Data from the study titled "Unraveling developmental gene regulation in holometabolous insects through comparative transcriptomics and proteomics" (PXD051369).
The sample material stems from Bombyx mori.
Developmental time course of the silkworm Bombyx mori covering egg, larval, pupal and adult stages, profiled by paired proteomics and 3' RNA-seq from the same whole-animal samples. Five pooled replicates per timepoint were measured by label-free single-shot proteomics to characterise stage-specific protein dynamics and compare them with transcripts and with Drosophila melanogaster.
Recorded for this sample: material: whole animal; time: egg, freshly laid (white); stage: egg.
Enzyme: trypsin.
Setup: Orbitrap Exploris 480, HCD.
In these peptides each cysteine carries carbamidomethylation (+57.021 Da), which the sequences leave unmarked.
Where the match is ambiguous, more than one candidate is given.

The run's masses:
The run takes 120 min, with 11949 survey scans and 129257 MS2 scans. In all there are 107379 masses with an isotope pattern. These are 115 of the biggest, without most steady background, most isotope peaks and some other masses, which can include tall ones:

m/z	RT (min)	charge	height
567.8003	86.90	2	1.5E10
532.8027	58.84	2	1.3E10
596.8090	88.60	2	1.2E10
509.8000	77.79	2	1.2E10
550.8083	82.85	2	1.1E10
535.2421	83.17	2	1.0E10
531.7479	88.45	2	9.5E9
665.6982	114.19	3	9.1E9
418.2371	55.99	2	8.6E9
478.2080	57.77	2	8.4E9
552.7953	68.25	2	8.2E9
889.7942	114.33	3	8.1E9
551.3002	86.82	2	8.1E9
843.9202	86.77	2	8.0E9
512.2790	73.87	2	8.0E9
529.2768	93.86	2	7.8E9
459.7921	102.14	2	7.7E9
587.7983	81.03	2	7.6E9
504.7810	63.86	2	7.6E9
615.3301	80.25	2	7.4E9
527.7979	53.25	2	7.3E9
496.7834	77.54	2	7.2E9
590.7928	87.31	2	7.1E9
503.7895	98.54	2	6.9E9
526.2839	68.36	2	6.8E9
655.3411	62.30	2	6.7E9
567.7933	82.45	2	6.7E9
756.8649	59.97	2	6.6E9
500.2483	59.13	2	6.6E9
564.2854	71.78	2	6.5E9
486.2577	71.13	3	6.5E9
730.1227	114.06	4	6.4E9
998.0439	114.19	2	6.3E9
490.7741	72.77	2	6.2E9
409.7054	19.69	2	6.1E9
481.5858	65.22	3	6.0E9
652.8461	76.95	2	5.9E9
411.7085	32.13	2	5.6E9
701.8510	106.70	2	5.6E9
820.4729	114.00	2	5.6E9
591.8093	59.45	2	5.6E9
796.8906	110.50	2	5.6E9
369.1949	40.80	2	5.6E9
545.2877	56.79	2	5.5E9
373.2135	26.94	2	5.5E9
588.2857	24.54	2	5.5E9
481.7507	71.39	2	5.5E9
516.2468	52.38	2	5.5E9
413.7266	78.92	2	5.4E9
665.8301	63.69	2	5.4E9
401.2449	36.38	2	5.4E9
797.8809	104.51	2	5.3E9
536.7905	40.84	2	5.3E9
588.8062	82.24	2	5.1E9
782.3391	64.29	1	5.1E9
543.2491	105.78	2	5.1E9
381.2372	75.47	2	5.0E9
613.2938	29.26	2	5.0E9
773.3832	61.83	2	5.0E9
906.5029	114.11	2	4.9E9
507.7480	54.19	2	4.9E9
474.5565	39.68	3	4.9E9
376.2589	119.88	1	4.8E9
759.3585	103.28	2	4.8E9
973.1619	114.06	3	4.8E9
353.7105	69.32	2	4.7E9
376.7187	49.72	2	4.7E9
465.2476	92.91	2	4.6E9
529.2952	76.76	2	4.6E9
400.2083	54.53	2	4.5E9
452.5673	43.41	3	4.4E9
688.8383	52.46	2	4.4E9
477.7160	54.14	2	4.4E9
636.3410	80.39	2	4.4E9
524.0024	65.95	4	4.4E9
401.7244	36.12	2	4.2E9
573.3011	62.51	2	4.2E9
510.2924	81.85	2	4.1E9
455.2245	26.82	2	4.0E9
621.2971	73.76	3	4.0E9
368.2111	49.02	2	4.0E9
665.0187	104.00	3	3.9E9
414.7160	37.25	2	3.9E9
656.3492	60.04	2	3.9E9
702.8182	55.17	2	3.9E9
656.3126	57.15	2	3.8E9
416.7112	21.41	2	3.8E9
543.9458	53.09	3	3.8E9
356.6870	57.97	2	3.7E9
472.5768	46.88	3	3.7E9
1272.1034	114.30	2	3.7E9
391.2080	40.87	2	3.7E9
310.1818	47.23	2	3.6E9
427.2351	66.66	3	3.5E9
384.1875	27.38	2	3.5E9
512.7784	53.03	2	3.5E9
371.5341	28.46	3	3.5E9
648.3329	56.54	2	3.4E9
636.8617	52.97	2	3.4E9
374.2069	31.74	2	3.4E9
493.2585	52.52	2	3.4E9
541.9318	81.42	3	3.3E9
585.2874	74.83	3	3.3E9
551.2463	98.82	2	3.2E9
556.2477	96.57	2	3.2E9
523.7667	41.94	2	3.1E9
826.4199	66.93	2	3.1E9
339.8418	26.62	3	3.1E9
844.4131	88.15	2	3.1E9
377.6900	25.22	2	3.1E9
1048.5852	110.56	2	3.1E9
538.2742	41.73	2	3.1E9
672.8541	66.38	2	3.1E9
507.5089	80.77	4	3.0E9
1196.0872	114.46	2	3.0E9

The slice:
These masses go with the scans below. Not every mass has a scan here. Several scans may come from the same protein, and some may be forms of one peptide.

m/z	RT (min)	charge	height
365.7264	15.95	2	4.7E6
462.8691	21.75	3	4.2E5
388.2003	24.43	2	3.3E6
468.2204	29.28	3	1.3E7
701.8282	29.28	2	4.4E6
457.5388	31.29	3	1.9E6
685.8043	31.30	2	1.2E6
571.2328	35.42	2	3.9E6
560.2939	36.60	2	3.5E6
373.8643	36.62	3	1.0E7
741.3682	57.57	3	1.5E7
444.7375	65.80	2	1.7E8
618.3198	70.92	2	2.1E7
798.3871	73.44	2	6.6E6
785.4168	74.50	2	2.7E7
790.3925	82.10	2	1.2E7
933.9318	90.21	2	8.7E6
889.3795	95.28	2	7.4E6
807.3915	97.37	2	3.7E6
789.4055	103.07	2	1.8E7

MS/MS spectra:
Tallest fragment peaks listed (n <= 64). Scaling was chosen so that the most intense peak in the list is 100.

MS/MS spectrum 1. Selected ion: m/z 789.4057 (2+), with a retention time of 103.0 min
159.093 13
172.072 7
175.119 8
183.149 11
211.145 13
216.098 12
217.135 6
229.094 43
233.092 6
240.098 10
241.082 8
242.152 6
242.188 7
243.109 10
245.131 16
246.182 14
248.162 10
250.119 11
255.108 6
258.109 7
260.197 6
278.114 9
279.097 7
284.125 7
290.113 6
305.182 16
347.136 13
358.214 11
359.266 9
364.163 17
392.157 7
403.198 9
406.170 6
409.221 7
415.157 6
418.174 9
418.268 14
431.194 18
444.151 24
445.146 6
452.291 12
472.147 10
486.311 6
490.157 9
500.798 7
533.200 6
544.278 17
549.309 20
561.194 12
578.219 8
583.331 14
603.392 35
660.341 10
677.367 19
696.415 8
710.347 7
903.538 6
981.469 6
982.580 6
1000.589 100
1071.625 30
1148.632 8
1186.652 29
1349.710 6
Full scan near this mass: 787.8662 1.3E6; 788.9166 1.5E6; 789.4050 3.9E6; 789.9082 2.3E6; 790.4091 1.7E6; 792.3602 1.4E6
Peptide: GGNYDAPIIQMLGTK
Posterior probability: 99%
Other possibilities: n/a
From: Replication protein A subunit (BmRPA1, Q5TLD3)
Assignments: {"248.162": "y2", "305.182": "y3", "418.268": "y4", "549.309": "y5", "677.367": "y6", "903.538": "y8", "1000.589": "y9", "500.798": "y9^2", "1071.625": "y10", "1186.652": "y11", "1349.710": "y12", "229.094": "b3", "392.157": "b4", "578.219": "b6", "660.341": "y6-NH3", "982.580": "y9-H2O", "490.157": "b5-NH3", "561.194": "b6-NH3", "364.163": "a4", "172.072": "int GN", "183.149": "int PI-CO", "211.145": "int PI", "242.152": "int IQ", "245.131": "int ML", "250.119": "int NY-CO", "278.114": "int NY", "279.097": "int YD", "284.125": "int DAP", "403.198": "int MLGT", "452.291": "int PIIQ", "583.331": "int PIIQM", "696.415": "int PIIQML"}

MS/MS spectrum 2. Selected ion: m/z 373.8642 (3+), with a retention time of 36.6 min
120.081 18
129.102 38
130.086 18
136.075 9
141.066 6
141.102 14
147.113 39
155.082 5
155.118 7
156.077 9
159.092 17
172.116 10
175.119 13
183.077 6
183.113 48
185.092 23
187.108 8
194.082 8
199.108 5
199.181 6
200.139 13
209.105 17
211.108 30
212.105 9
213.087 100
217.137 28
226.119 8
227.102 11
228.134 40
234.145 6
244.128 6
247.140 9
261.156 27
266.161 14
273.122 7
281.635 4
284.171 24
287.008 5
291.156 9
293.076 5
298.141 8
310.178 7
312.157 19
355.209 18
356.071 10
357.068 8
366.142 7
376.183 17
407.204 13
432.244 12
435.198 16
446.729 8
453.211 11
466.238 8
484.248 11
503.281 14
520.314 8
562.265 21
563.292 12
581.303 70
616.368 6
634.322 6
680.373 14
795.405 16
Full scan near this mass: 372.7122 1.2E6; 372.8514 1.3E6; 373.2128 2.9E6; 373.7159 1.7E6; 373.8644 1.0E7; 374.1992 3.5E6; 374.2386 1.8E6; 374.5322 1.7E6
Peptide: LNPDVPEAHK
Posterior probability: 99%
Other possibilities: n/a
From: Replication protein A subunit (BmRPA1, Q5TLD3)
Assignments: {"147.113": "y1", "284.171": "y2", "355.209": "y3", "484.248": "y4", "581.303": "y5", "291.156": "y5^2", "680.373": "y6", "795.405": "y7", "446.729": "y8^2", "228.134": "b2", "129.102": "y1-H2O", "130.086": "y1-NH3", "266.161": "y2-H2O", "466.238": "y4-H2O", "563.292": "y5-H2O", "211.108": "b2-NH3", "200.139": "a2", "298.141": "int PEA", "312.157": "int PDV", "435.198": "int PEAH"}

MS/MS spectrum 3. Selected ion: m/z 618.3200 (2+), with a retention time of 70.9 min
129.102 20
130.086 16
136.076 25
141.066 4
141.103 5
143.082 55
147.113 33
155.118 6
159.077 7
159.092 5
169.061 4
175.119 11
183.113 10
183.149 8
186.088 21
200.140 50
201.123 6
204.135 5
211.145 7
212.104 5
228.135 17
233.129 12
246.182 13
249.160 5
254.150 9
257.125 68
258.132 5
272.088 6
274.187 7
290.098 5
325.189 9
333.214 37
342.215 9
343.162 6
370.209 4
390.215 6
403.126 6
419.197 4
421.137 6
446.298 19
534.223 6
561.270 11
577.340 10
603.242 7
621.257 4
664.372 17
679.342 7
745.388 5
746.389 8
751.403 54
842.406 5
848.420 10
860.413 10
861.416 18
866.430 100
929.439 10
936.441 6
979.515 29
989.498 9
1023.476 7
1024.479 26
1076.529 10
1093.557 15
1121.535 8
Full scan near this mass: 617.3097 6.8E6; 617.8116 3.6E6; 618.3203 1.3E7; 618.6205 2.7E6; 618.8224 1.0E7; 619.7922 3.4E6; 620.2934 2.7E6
Peptide: AANLDSSMLSVK
Posterior probability: 99%
Other possibilities: n/a
From: Replication protein A subunit (BmRPA1, Q5TLD3)
Assignments: {"147.113": "y1", "246.182": "y2", "333.214": "y3", "446.298": "y4", "577.340": "y5", "664.372": "y6", "751.403": "y7", "866.430": "y8", "979.515": "y9", "1093.557": "y10", "143.082": "b2", "257.125": "b3", "370.209": "b4", "129.102": "y1-H2O", "130.086": "y1-NH3", "848.420": "y8-H2O", "1076.529": "y10-NH3", "342.215": "a4", "183.113": "int LS-H2O", "186.088": "int AN", "200.140": "int NL-CO", "201.123": "int LS", "228.135": "int NL", "272.088": "int DSS-H2O", "290.098": "int DSS", "343.162": "int NLD", "419.197": "int SSML", "421.137": "int DSSM"}

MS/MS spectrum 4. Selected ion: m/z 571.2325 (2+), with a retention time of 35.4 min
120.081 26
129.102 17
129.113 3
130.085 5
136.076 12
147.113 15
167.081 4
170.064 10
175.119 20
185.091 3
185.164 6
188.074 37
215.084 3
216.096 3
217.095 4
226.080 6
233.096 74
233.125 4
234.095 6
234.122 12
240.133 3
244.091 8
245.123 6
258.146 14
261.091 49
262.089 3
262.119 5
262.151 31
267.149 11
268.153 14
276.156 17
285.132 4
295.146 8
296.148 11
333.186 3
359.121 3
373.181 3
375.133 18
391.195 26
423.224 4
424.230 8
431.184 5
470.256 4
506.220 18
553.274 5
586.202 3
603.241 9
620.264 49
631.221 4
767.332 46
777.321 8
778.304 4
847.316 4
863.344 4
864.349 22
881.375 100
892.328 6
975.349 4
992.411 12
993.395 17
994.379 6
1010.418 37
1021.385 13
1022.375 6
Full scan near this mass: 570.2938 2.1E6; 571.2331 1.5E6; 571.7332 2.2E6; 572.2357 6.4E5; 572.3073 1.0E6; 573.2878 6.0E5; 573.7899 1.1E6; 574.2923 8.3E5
Peptide: MENFNDESR
Posterior probability: 99%
Other possibilities: n/a
From: Replication protein A subunit (BmRPA1, Q5TLD3)
Assignments: {"175.119": "y1", "262.151": "y2", "391.195": "y3", "506.220": "y4", "620.264": "y5", "767.332": "y6", "881.375": "y7", "1010.418": "y8", "261.091": "b2", "375.133": "b3", "245.123": "y2-NH3", "373.181": "y3-H2O", "603.241": "y5-NH3", "864.349": "y7-NH3", "992.411": "y8-H2O", "993.395": "y8-NH3", "233.096": "a2", "216.096": "int EN-CO", "226.080": "int EN-H2O", "234.122": "int NF-CO", "244.091": "int EN", "262.119": "int NF", "359.121": "int NDE", "120.081": "imm. F", "129.113": "imm. R"}

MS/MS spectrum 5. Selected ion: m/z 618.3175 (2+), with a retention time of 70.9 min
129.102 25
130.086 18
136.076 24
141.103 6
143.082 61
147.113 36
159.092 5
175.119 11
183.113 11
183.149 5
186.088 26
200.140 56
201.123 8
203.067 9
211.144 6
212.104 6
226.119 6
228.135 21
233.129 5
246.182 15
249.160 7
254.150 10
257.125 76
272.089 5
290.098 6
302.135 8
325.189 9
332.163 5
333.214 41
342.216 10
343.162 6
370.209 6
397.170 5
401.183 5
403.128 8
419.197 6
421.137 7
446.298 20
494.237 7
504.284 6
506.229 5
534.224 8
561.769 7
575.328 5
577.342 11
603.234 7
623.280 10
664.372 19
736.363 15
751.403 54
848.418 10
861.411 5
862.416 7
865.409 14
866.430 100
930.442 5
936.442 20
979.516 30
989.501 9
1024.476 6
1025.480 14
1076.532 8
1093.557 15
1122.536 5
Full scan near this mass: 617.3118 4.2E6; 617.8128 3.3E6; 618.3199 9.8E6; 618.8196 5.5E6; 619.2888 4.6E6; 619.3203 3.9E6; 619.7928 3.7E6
The same precursor as scan 3 and at about the same time. Shared peaks include scan 3's y3, y4, y5, y6, y7, y8, y9 and y10.
Peptide: AANLDSSMLSVK
Posterior probability: 99%
Other possibilities: n/a
From: Replication protein A subunit (BmRPA1, Q5TLD3)
Assignments: {"147.113": "y1", "246.182": "y2", "333.214": "y3", "446.298": "y4", "577.342": "y5", "664.372": "y6", "751.403": "y7", "866.430": "y8", "979.516": "y9", "1093.557": "y10", "143.082": "b2", "257.125": "b3", "370.209": "b4", "129.102": "y1-H2O", "130.086": "y1-NH3", "848.418": "y8-H2O", "1076.532": "y10-NH3", "342.216": "a4", "183.113": "int LS-H2O", "186.088": "int AN", "200.140": "int NL-CO", "201.123": "int LS", "203.067": "int DS", "228.135": "int NL", "272.089": "int DSS-H2O", "290.098": "int DSS", "332.163": "int SML", "343.162": "int NLD", "419.197": "int SSML", "421.137": "int DSSM"}

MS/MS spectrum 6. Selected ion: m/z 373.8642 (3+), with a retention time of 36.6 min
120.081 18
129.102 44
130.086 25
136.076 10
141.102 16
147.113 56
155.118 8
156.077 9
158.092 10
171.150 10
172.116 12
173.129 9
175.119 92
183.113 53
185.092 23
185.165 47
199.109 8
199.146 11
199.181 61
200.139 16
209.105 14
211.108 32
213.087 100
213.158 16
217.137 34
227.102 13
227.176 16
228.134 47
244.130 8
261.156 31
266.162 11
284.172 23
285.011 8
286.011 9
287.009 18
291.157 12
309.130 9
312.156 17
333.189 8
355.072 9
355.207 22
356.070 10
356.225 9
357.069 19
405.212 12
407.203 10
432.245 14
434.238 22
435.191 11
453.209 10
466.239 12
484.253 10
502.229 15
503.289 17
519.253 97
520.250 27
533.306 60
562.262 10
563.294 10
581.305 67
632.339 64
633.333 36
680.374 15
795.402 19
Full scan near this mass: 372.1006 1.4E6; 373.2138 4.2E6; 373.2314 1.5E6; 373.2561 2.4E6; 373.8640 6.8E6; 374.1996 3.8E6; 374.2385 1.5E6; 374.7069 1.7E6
The same precursor as scan 2 and at about the same time. Shared peaks include scan 2's y1, y2, y3, y4, y5, y5^2, y6 and y7.
Peptide: LNPDVPEAHK
Posterior probability: 99%
Other possibilities: n/a
From: Replication protein A subunit (BmRPA1, Q5TLD3)
Assignments: {"147.113": "y1", "284.172": "y2", "355.207": "y3", "484.253": "y4", "581.305": "y5", "291.157": "y5^2", "680.374": "y6", "795.402": "y7", "228.134": "b2", "129.102": "y1-H2O", "130.086": "y1-NH3", "266.162": "y2-H2O", "466.239": "y4-H2O", "563.294": "y5-H2O", "211.108": "b2-NH3", "200.139": "a2", "312.156": "int PDV"}

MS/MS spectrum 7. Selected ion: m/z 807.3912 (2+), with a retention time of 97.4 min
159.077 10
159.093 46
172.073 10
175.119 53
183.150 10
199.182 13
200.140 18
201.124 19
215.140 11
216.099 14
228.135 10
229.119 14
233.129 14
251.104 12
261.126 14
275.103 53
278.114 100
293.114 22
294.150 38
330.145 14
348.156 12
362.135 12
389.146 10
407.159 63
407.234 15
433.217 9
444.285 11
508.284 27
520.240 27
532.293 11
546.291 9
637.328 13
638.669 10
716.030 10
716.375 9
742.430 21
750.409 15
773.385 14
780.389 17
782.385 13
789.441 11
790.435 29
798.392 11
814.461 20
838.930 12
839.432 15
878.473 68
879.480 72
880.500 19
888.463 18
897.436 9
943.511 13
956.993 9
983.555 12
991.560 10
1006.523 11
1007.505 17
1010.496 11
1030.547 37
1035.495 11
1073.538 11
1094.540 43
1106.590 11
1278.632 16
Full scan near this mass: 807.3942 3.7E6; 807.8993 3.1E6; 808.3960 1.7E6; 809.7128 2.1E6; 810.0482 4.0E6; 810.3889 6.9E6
Peptide: (ac)-SYNLSEGALETIM(ox)K
Posterior probability: 99%
Other possibilities: n/a
From: Replication protein A subunit (BmRPA1, Q5TLD3)
Assignments: {"294.150": "y2", "407.234": "y3", "508.284": "y4", "637.328": "y5", "750.409": "y6", "878.473": "y8", "1007.505": "y9", "1094.540": "y10", "293.114": "b2", "407.159": "b3", "520.240": "b4", "444.285": "y4-CH4SO", "943.511": "y9-CH4SO", "1030.547": "y10-CH4SO", "275.103": "b2-H2O", "389.146": "b3-H2O", "798.392": "precursor-H2O^2", "879.480": "y8 iso1"}

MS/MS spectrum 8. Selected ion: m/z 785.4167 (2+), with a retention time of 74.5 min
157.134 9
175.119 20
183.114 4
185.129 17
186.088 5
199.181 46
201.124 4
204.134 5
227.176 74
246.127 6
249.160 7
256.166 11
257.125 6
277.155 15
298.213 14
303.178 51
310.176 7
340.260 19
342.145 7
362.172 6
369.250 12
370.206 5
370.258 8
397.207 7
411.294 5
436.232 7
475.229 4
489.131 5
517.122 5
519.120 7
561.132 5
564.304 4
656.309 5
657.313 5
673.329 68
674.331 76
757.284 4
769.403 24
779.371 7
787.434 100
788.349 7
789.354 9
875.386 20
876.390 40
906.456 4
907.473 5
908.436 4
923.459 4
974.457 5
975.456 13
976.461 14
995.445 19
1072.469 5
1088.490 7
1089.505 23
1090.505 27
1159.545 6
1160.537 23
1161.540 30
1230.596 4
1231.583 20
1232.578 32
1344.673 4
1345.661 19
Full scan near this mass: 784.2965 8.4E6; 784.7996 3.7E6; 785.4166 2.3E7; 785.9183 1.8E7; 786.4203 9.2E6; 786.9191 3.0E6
Peptide: ILLAANVSDPTGDQR
Posterior probability: 99%
Other possibilities: n/a
From: Replication protein A subunit (BmRPA1, Q5TLD3)
Assignments: {"175.119": "y1", "303.178": "y2", "475.229": "y4", "673.329": "y6", "788.349": "y7", "875.386": "y8", "974.457": "y9", "1088.490": "y10", "1159.545": "y11", "227.176": "b2", "340.260": "b3", "411.294": "b4", "656.309": "y6-NH3", "199.181": "a2", "256.166": "int LAA", "257.125": "int AAN", "298.213": "int LLA", "369.250": "int LLAA", "370.206": "int LAAN"}

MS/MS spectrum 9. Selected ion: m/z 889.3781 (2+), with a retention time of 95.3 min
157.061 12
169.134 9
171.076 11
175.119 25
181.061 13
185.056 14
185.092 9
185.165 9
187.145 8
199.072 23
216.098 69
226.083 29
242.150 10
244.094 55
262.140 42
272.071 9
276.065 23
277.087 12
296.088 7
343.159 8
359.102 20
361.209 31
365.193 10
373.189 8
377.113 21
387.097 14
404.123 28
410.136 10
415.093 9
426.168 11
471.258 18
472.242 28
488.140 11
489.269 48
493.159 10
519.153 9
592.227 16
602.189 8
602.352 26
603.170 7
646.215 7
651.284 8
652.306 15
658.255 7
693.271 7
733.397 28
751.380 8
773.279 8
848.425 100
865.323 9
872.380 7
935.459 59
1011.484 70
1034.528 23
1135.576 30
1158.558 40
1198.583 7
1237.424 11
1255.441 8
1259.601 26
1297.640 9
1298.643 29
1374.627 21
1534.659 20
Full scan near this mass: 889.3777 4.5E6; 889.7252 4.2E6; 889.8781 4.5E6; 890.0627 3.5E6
Peptide: NECDTFYDMIQVDK
Posterior probability: 99%
Other possibilities: n/a
From: Replication protein A subunit (BmRPA1, Q5TLD3)
Assignments: {"262.140": "y2", "361.209": "y3", "489.269": "y4", "602.352": "y5", "733.397": "y6", "848.425": "y7", "1011.484": "y8", "1158.558": "y9", "1259.601": "y10", "1374.627": "y11", "1534.659": "y12", "244.094": "b2", "404.123": "b3", "519.153": "b4", "471.258": "y4-H2O", "472.242": "y4-NH3", "226.083": "b2-H2O", "387.097": "b3-NH3", "602.189": "b5-H2O", "603.170": "b5-NH3", "216.098": "a2", "242.150": "int IQ", "276.065": "int CD", "359.102": "int CDT-H2O", "373.189": "int MIQ", "377.113": "int CDT", "426.168": "int FYD"}

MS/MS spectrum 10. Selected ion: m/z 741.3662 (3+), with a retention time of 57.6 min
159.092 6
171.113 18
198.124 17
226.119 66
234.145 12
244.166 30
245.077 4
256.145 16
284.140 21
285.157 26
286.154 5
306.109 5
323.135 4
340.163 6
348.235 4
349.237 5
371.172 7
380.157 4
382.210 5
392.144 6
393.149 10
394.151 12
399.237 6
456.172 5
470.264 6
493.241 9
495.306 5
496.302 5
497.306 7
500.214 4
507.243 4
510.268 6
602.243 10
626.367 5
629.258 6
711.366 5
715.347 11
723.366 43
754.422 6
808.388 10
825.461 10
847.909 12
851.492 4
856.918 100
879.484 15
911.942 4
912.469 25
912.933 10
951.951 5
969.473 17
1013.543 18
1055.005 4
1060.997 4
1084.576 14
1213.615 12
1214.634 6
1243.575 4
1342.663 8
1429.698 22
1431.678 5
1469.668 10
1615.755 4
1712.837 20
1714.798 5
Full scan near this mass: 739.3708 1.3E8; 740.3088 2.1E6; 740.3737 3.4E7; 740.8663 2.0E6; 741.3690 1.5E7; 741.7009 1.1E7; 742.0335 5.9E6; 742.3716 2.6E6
Peptide: IGNPQPWSEEATSAQRPEPK
Posterior probability: 99%
Other possibilities: n/a
From: Replication protein A subunit (BmRPA1, Q5TLD3)
Assignments: {"244.166": "y2", "470.264": "y4", "626.367": "y5", "754.422": "y6", "825.461": "y7", "1013.543": "y9", "1084.576": "y10", "1213.615": "y11", "1342.663": "y12", "1429.698": "y13", "715.347": "y13^2", "1615.755": "y14", "808.388": "y14^2", "1712.837": "y15", "856.918": "y15^2", "969.473": "y17^2", "1055.005": "y19^2", "171.113": "b2", "285.157": "b3", "382.210": "b4", "510.268": "b5", "847.909": "y15-H2O^2", "911.942": "y16-H2O^2", "493.241": "b5-NH3", "198.124": "int PQ-CO", "226.119": "int PQ", "256.145": "int PW-CO", "284.140": "int PW", "340.163": "int NPQ", "371.172": "int PWS", "500.214": "int PWSE", "629.258": "int PWSEE", "159.092": "imm. W"}

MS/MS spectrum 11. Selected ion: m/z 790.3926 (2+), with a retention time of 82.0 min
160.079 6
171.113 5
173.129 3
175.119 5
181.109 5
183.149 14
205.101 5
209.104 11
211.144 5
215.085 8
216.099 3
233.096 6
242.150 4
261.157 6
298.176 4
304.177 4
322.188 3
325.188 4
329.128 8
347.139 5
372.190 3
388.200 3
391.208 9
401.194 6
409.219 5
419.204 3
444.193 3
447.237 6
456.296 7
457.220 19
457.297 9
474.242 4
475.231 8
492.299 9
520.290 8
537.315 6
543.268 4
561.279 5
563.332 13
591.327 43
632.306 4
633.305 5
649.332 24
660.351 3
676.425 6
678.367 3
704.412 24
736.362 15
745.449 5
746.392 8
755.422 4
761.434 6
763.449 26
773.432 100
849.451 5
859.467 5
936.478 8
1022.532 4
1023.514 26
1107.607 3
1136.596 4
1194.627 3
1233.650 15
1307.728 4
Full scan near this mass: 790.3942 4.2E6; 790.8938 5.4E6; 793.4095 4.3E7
Peptide: MTNPISSLSPYQNK
Posterior probability: 99%
Other possibilities: n/a
From: Replication protein A subunit (BmRPA1, Q5TLD3)
Assignments: {"261.157": "y2", "649.332": "y5", "736.362": "y6", "849.451": "y7", "936.478": "y8", "1023.514": "y9", "1136.596": "y10", "1233.650": "y11", "233.096": "b2", "347.139": "b3", "444.193": "b4", "372.190": "y3-NH3", "632.306": "y5-NH3", "215.085": "b2-H2O", "329.128": "b3-H2O", "205.101": "a2", "298.176": "int PIS", "325.188": "int NPI"}

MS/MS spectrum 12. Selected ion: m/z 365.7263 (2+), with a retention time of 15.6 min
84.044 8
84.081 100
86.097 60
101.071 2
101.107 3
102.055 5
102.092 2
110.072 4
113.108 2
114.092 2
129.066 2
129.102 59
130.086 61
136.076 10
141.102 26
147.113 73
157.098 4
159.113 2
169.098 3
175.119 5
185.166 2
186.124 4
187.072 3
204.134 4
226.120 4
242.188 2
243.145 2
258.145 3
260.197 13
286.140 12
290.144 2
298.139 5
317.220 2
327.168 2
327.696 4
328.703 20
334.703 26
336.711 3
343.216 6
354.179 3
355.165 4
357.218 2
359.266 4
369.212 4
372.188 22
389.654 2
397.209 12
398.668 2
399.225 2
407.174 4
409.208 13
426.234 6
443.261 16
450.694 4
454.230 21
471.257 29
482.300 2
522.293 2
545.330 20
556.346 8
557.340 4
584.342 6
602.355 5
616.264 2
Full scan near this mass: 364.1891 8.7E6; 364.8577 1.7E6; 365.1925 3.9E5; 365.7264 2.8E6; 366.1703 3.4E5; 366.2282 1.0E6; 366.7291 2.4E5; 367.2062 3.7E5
Peptide: TGVNVLK
Posterior probability: 30%
Other possibilities: anything else (confidence 70%)
From: Polypeptide N-acetylgalactosaminyltransferase (A0A8R2C508), if the peptide is right
Assignments: {"147.113": "y1", "260.197": "y2", "359.266": "y3", "258.145": "b3", "372.188": "b4", "471.257": "b5", "584.342": "b6", "129.102": "y1-H2O", "130.086": "y1-NH3", "242.188": "y2-H2O", "354.179": "b4-H2O", "355.165": "b4-NH3", "454.230": "b5-NH3", "443.261": "a5", "556.346": "a6", "84.081": "imm. K-NH3", "86.097": "imm. L/I", "101.107": "imm. K"}

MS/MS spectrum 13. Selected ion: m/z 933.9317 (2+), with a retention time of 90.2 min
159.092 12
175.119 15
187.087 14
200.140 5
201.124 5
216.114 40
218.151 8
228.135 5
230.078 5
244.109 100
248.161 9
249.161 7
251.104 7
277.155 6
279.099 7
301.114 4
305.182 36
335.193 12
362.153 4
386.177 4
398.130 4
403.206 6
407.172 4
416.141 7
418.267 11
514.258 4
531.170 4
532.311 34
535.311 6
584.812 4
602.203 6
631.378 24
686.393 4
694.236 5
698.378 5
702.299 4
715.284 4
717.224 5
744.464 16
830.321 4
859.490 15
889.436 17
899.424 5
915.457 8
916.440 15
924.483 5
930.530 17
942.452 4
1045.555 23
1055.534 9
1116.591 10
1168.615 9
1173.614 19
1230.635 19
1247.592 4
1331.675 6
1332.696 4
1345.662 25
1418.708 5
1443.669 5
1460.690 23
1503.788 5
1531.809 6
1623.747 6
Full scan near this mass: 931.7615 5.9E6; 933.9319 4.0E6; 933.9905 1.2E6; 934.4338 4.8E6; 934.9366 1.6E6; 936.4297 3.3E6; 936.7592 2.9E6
Peptide: GWYDN(deam)GGADADIVNISAK
Posterior probability: 99%
Other possibilities: n/a
From: Replication protein A subunit (BmRPA1, Q5TLD3)
Assignments: {"218.151": "y2", "305.182": "y3", "418.267": "y4", "532.311": "y5", "631.378": "y6", "744.464": "y7", "859.490": "y8", "930.530": "y9", "1045.555": "y10", "1116.591": "y11", "1173.614": "y12", "1230.635": "y13", "1345.662": "y14", "1460.690": "y15", "1623.747": "y16", "244.109": "b2", "407.172": "b3", "200.140": "y2-H2O", "201.124": "y2-NH3", "1443.669": "y15-NH3", "216.114": "a2", "228.135": "int NI", "230.078": "int N(deam)GG", "251.104": "int YD-CO", "279.099": "int YD", "301.114": "int N(deam)GGA", "159.092": "imm. W"}

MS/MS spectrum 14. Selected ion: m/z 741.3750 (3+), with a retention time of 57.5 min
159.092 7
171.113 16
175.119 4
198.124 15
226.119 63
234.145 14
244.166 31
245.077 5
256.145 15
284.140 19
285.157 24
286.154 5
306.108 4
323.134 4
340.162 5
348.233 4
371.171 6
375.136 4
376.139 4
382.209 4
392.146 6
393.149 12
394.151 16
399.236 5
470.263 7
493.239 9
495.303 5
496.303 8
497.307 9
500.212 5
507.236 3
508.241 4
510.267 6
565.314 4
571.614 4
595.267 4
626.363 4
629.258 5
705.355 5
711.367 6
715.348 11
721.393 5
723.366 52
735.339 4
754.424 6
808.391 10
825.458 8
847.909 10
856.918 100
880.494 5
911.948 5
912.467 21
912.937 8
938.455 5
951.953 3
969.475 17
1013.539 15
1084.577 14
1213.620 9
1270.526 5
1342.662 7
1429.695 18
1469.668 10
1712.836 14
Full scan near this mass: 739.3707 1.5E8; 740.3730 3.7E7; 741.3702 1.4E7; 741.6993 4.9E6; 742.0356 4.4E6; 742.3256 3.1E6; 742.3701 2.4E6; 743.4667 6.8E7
Same precursor as scan 10 and at about the same time. Recurring here: scan 10's y11, y12, y13, y13^2, y14^2, y15, y15^2 and y17^2.
Peptide: IGNPQPWSEEATSAQRPEPK
Posterior probability: 90%
Other possibilities: n/a
From: Replication protein A subunit (BmRPA1, Q5TLD3)
Assignments: {"244.166": "y2", "470.263": "y4", "626.363": "y5", "754.424": "y6", "825.458": "y7", "1013.539": "y9", "1084.577": "y10", "1213.620": "y11", "1342.662": "y12", "1429.695": "y13", "715.348": "y13^2", "808.391": "y14^2", "1712.836": "y15", "856.918": "y15^2", "969.475": "y17^2", "171.113": "b2", "285.157": "b3", "382.209": "b4", "510.267": "b5", "847.909": "y15-H2O^2", "911.948": "y16-H2O^2", "493.239": "b5-NH3", "198.124": "int PQ-CO", "226.119": "int PQ", "256.145": "int PW-CO", "284.140": "int PW", "340.162": "int NPQ", "371.171": "int PWS", "500.212": "int PWSE", "629.258": "int PWSEE", "159.092": "imm. W"}

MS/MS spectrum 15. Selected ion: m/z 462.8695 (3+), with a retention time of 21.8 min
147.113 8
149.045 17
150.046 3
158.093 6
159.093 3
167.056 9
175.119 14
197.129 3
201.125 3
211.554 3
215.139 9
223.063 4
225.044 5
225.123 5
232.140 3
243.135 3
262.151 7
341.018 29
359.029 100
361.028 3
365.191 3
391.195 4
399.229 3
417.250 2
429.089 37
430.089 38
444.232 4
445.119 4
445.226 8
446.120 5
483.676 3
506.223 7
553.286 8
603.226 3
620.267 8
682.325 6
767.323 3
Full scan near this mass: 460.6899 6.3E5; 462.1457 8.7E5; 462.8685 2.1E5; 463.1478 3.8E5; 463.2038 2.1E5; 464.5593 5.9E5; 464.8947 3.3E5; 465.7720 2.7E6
Against scan 4, the neutral mass is about 245.14 Da heavier. The peaks in common include scan 4's y1, y2, y3 and y6. Moved by the same mass: that scan's b2 to 506.223 (b4 here), b3 to 620.267 (b5 here).
Peptide: TKM(ox)ENFNDESR
Posterior probability: 90%
Other possibilities: n/a
From: Replication protein A subunit (BmRPA1, Q5TLD3)
Assignments: {"175.119": "y1", "262.151": "y2", "391.195": "y3", "767.323": "y6", "506.223": "b4", "620.267": "b5", "158.093": "y1-NH3", "603.226": "y5-NH3"}

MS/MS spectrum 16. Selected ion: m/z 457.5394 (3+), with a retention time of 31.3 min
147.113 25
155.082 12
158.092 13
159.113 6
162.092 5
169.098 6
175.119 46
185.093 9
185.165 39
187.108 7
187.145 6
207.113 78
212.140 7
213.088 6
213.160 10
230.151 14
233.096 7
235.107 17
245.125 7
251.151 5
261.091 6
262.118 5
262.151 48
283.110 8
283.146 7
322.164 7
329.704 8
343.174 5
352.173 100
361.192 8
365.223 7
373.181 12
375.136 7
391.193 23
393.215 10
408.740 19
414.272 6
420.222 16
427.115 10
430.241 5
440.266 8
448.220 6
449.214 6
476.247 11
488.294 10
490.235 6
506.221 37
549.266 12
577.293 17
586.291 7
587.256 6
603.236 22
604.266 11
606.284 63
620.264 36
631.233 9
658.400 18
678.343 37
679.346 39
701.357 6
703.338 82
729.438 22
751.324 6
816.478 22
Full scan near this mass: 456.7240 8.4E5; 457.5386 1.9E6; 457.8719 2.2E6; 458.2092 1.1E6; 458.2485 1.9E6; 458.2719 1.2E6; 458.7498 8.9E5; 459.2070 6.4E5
Against scan 15, this peptide measures about 15.99 Da lighter. Shared peaks include scan 15's y1, y2 and y3. Shifted by that mass: scan 15's b4 to 490.235.
Peptide: TKMENFNDESR
Posterior probability: 99%
Other possibilities: n/a
From: Replication protein A subunit (BmRPA1, Q5TLD3)
Assignments: {"175.119": "y1", "262.151": "y2", "391.193": "y3", "506.221": "y4", "620.264": "y5", "230.151": "b2", "361.192": "b3", "490.235": "b4", "158.092": "y1-NH3", "245.125": "y2-NH3", "373.181": "y3-H2O", "603.236": "y5-NH3", "212.140": "b2-H2O", "587.256": "b5-NH3", "375.136": "int MEN"}
Probably co-isolated: LVPGESSAR, 2+, precursor 458.25. Ions: b2 213.160, y4 420.222, y5 549.266, y6 606.284, y7 703.338

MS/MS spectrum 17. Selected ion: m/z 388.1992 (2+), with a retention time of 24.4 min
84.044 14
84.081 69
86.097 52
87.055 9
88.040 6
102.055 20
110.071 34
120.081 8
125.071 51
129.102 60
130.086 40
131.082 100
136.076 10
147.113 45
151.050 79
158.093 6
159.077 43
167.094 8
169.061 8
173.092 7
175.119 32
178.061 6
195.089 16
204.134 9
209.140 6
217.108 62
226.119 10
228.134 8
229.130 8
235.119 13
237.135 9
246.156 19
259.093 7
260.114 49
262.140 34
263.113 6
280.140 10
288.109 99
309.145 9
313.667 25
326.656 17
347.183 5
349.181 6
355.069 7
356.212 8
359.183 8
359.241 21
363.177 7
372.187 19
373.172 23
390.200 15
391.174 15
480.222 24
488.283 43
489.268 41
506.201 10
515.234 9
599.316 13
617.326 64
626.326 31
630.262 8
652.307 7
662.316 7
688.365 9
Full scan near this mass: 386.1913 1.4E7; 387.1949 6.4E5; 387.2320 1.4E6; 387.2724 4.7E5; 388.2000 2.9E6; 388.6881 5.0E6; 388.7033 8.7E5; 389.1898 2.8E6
Peptide: SAEEIAR
Posterior probability: 90%
Other possibilities: n/a
From: Replication protein A subunit (BmRPA1, Q5TLD3)
Assignments: {"175.119": "y1", "246.156": "y2", "359.241": "y3", "488.283": "y4", "617.326": "y5", "688.365": "y6", "159.077": "b2", "158.093": "y1-NH3", "229.130": "y2-NH3", "599.316": "y5-H2O", "131.082": "a2", "84.044": "imm. E-H2O", "86.097": "imm. L/I", "102.055": "imm. E"}

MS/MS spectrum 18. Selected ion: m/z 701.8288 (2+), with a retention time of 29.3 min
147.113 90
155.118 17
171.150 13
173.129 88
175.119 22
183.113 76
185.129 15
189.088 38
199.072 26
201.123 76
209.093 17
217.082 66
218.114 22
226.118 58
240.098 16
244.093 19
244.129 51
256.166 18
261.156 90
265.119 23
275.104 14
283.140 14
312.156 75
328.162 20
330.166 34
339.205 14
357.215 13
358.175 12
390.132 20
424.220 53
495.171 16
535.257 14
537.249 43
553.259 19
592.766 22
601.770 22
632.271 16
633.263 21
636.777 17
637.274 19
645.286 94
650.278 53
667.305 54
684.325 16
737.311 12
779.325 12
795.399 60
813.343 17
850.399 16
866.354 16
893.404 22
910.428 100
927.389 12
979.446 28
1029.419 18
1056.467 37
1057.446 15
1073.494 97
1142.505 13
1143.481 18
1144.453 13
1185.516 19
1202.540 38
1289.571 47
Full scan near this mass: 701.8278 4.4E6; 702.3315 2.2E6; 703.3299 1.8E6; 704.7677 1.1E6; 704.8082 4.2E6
Peptide: LSEYDKNEYNK
Posterior probability: 99%
Other possibilities: n/a
From: Replication protein A subunit (BmRPA1, Q5TLD3)
Assignments: {"147.113": "y1", "261.156": "y2", "424.220": "y3", "553.259": "y4", "667.305": "y5", "795.399": "y6", "910.428": "y7", "1073.494": "y8", "537.249": "y8^2", "1202.540": "y9", "601.770": "y9^2", "1289.571": "y10", "645.286": "y10^2", "201.123": "b2", "330.166": "b3", "850.399": "b7", "979.446": "b8", "1142.505": "b9", "244.129": "y2-NH3", "535.257": "y4-H2O", "650.278": "y5-NH3", "893.404": "y7-NH3", "1056.467": "y8-NH3", "1185.516": "y9-NH3", "592.766": "y9-H2O^2", "636.777": "y10-NH3^2", "183.113": "b2-H2O", "312.156": "b3-H2O", "173.129": "a2", "189.088": "int SE-CO", "199.072": "int SE-H2O", "217.082": "int SE", "244.093": "int NE", "358.175": "int DKN", "495.171": "int SEYD", "637.274": "y10-NH3^2 iso1"}

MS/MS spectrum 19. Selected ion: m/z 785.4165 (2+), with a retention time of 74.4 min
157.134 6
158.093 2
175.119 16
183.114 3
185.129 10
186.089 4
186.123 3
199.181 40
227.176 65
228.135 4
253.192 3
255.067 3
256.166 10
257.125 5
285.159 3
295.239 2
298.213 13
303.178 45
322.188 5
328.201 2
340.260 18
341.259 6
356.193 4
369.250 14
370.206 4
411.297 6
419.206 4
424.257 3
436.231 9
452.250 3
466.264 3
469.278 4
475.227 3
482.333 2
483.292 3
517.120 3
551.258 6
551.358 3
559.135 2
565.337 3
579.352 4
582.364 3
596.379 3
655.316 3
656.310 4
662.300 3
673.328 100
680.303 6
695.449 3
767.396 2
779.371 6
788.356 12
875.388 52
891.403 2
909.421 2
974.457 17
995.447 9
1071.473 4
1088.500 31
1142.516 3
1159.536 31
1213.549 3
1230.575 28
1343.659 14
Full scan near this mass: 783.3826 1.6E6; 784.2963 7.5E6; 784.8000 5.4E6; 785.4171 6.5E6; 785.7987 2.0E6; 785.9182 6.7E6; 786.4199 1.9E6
Same precursor as scan 8 and at about the same time. Recurring here: scan 8's y2, y4, y6, y7, y8, y9, y10 and y11.
Peptide: ILLAANVSDPTGDQR
Posterior probability: 99%
Other possibilities: n/a
From: Replication protein A subunit (BmRPA1, Q5TLD3)
Assignments: {"175.119": "y1", "303.178": "y2", "475.227": "y4", "673.328": "y6", "788.356": "y7", "875.388": "y8", "974.457": "y9", "1088.500": "y10", "1159.536": "y11", "1230.575": "y12", "1343.659": "y13", "227.176": "b2", "340.260": "b3", "411.297": "b4", "482.333": "b5", "596.379": "b6", "695.449": "b7", "158.093": "y1-NH3", "655.316": "y6-H2O", "1071.473": "y10-NH3", "1142.516": "y11-NH3", "1213.549": "y12-NH3", "579.352": "b6-NH3", "199.181": "a2", "157.134": "int LA-CO", "185.129": "int LA", "186.089": "int AN", "256.166": "int LAA", "257.125": "int AAN", "298.213": "int LLA", "356.193": "int AANV", "369.250": "int LLAA"}

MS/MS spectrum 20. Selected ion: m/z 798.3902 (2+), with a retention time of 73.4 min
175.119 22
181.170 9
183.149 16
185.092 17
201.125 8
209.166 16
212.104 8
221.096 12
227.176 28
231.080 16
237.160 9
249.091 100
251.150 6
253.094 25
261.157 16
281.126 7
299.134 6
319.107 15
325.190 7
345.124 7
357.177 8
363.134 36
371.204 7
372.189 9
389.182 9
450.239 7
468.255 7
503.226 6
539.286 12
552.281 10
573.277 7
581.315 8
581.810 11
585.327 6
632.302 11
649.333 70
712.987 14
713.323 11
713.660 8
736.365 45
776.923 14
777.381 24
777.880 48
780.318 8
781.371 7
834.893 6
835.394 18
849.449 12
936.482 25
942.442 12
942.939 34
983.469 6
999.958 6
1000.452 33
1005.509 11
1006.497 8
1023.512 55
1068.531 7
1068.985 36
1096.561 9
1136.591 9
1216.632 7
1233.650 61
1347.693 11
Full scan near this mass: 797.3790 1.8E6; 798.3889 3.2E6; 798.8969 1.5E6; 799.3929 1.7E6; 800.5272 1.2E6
Compared with scan 11, this peptide measures about 16.00 Da heavier. Recurring here: scan 11's y2, y5, y6, y7, y8, y9, y10 and y11. Moved by the same mass: that scan's b2 to 249.091, b3 to 363.134.
Peptide: M(ox)TNPISSLSPYQNK
Posterior probability: 99%
Other possibilities: n/a
From: Replication protein A subunit (BmRPA1, Q5TLD3)
Assignments: {"261.157": "y2", "552.281": "y4", "649.333": "y5", "736.365": "y6", "849.449": "y7", "936.482": "y8", "1023.512": "y9", "1136.591": "y10", "1233.650": "y11", "1347.693": "y12", "249.091": "b2", "363.134": "b3", "573.277": "b5", "371.204": "y3-H2O", "372.189": "y3-NH3", "632.302": "y5-NH3", "1005.509": "y9-H2O", "1216.632": "y11-NH3", "185.092": "b2-CH4SO", "231.080": "b2-H2O", "299.134": "b3-CH4SO", "345.124": "b3-H2O", "221.096": "a2", "201.125": "int IS", "212.104": "int NP", "325.190": "int NPI", "389.182": "int PYQ", "503.226": "int PYQN", "585.327": "int PISSLS"}

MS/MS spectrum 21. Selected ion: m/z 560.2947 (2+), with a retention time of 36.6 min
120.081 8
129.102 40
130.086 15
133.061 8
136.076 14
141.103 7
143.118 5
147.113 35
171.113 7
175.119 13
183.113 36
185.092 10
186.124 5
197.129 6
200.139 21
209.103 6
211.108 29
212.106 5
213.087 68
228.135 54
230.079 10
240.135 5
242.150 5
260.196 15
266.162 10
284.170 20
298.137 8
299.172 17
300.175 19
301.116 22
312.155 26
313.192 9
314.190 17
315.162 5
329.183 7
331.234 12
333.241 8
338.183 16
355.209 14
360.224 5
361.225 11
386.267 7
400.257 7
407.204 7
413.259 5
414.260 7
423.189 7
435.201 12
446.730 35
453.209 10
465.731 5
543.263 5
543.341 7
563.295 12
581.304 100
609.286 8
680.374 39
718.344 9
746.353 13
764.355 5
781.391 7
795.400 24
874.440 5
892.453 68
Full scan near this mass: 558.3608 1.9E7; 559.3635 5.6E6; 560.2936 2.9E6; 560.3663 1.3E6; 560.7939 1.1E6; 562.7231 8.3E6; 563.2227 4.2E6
The same neutral mass as scan 2, in a different charge state and at about the same time. The peaks in common include scan 2's b2, y1, y2, y3, y5, y6, y7 and y8^2.
Peptide: LNPDVPEAHK
Posterior probability: 99%
Other possibilities: n/a
From: Replication protein A subunit (BmRPA1, Q5TLD3)
Assignments: {"147.113": "y1", "284.170": "y2", "355.209": "y3", "581.304": "y5", "680.374": "y6", "795.400": "y7", "892.453": "y8", "446.730": "y8^2", "228.135": "b2", "129.102": "y1-H2O", "130.086": "y1-NH3", "266.162": "y2-H2O", "338.183": "y3-NH3", "563.295": "y5-H2O", "874.440": "y8-H2O", "211.108": "b2-NH3", "423.189": "b4-NH3", "200.139": "a2", "185.092": "int PD-CO", "197.129": "int VP", "209.103": "int AH", "213.087": "int PD", "298.137": "int PEA", "312.155": "int PDV", "435.201": "int PEAH", "609.286": "int PDVPEA"}

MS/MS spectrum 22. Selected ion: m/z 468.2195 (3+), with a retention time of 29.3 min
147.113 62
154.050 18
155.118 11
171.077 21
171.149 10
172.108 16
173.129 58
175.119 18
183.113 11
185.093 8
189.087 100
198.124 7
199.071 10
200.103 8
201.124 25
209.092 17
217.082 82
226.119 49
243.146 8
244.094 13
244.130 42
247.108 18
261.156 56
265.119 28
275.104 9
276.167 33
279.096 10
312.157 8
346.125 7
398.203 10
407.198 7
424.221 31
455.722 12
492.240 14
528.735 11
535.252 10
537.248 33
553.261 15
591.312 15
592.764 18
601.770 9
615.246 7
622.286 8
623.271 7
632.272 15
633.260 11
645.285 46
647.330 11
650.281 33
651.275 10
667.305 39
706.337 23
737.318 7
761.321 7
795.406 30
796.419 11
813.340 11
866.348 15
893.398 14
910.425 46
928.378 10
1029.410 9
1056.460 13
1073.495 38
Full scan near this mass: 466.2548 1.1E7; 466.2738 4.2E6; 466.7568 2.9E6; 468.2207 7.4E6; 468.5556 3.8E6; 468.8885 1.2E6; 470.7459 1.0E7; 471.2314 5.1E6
The same neutral mass as scan 18, at another charge and at about the same time. Recurring here: that scan's y4, y5, y6, y7, y8, y8^2, y9^2 and y10^2.
Peptide: LSEYDKNEYNK
Posterior probability: 99%
Other possibilities: n/a
From: Replication protein A subunit (BmRPA1, Q5TLD3)
Assignments: {"147.113": "y1", "261.156": "y2", "424.221": "y3", "553.261": "y4", "667.305": "y5", "795.406": "y6", "398.203": "y6^2", "910.425": "y7", "455.722": "y7^2", "1073.495": "y8", "537.248": "y8^2", "601.770": "y9^2", "645.285": "y10^2", "201.124": "b2", "243.146": "y2-H2O", "244.130": "y2-NH3", "407.198": "y3-NH3", "535.252": "y4-H2O", "650.281": "y5-NH3", "893.398": "y7-NH3", "1056.460": "y8-NH3", "528.735": "y8-NH3^2", "592.764": "y9-H2O^2", "183.113": "b2-H2O", "312.157": "b3-H2O", "173.129": "a2", "189.087": "int SE-CO", "199.071": "int SE-H2O", "217.082": "int SE", "244.094": "int NE", "279.096": "int YD"}

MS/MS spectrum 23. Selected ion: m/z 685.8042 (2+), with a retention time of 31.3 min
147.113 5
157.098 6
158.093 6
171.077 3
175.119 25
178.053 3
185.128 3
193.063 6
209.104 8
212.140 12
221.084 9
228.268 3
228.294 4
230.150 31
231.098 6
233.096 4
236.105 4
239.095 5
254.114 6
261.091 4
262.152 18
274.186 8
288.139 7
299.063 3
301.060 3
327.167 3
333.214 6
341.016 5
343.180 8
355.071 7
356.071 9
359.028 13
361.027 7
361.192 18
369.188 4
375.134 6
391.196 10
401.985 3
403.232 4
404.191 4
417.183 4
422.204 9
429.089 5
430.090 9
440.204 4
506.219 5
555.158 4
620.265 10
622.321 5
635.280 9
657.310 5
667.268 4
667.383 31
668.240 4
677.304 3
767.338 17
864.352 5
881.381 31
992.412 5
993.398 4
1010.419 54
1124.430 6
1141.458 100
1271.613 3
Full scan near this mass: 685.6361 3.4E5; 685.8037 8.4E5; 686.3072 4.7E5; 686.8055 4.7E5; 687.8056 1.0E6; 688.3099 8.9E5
The same neutral mass as scan 16, in a different charge state and at about the same time. The peaks in common include that scan's b2, b3, y1, y2, y3, y4 and y5.
Peptide: TKMENFNDESR
Posterior probability: 99%
Other possibilities: n/a
From: Replication protein A subunit (BmRPA1, Q5TLD3)
Assignments: {"175.119": "y1", "262.152": "y2", "391.196": "y3", "506.219": "y4", "620.265": "y5", "767.338": "y6", "881.381": "y7", "1010.419": "y8", "1141.458": "y9", "635.280": "y10^2", "230.150": "b2", "361.192": "b3", "158.093": "y1-NH3", "864.352": "y7-NH3", "992.412": "y8-H2O", "993.398": "y8-NH3", "1124.430": "y9-NH3", "212.140": "b2-H2O", "343.180": "b3-H2O", "677.304": "precursor-NH3^2", "233.096": "int ME-CO", "261.091": "int ME", "375.134": "int MEN"}

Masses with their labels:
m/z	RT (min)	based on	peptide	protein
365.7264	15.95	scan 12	TGVNVLK (only a guess)	Polypeptide N-acetylgalactosaminyltransferase (A0A8R2C508), if the peptide is right
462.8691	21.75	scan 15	TKM(ox)ENFNDESR	BmRPA1
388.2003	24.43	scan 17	SAEEIAR	BmRPA1
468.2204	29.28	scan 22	LSEYDKNEYNK	BmRPA1
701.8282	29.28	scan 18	LSEYDKNEYNK	BmRPA1
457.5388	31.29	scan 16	TKMENFNDESR	BmRPA1
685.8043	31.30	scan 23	TKMENFNDESR	BmRPA1
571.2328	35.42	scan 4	MENFNDESR	BmRPA1
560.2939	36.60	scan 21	LNPDVPEAHK	BmRPA1
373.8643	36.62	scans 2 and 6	LNPDVPEAHK	BmRPA1
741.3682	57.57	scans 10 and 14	IGNPQPWSEEATSAQRPEPK	BmRPA1
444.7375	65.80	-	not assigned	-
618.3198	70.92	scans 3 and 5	AANLDSSMLSVK	BmRPA1
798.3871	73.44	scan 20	M(ox)TNPISSLSPYQNK	BmRPA1
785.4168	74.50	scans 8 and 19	ILLAANVSDPTGDQR	BmRPA1
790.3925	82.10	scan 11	MTNPISSLSPYQNK	BmRPA1
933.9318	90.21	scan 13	GWYDN(deam)GGADADIVNISAK	BmRPA1
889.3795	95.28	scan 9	NECDTFYDMIQVDK	BmRPA1
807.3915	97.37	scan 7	(ac)-SYNLSEGALETIM(ox)K	BmRPA1
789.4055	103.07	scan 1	GGNYDAPIIQMLGTK	BmRPA1

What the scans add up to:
- Scans 1, 2, 3, 4, 5, 6, 7, 8, 9, 10, 11, 13, 14, 15, 16, 17, 18, 19, 20, 21, 22 and 23: 13 peptides of Replication protein A subunit (BmRPA1, Q5TLD3). These scans cover residues 2-30, 115-134, 150-175, 219-232, 382-391, 394-411, 494-508, 523-540 and 556-566 of its 598 residues.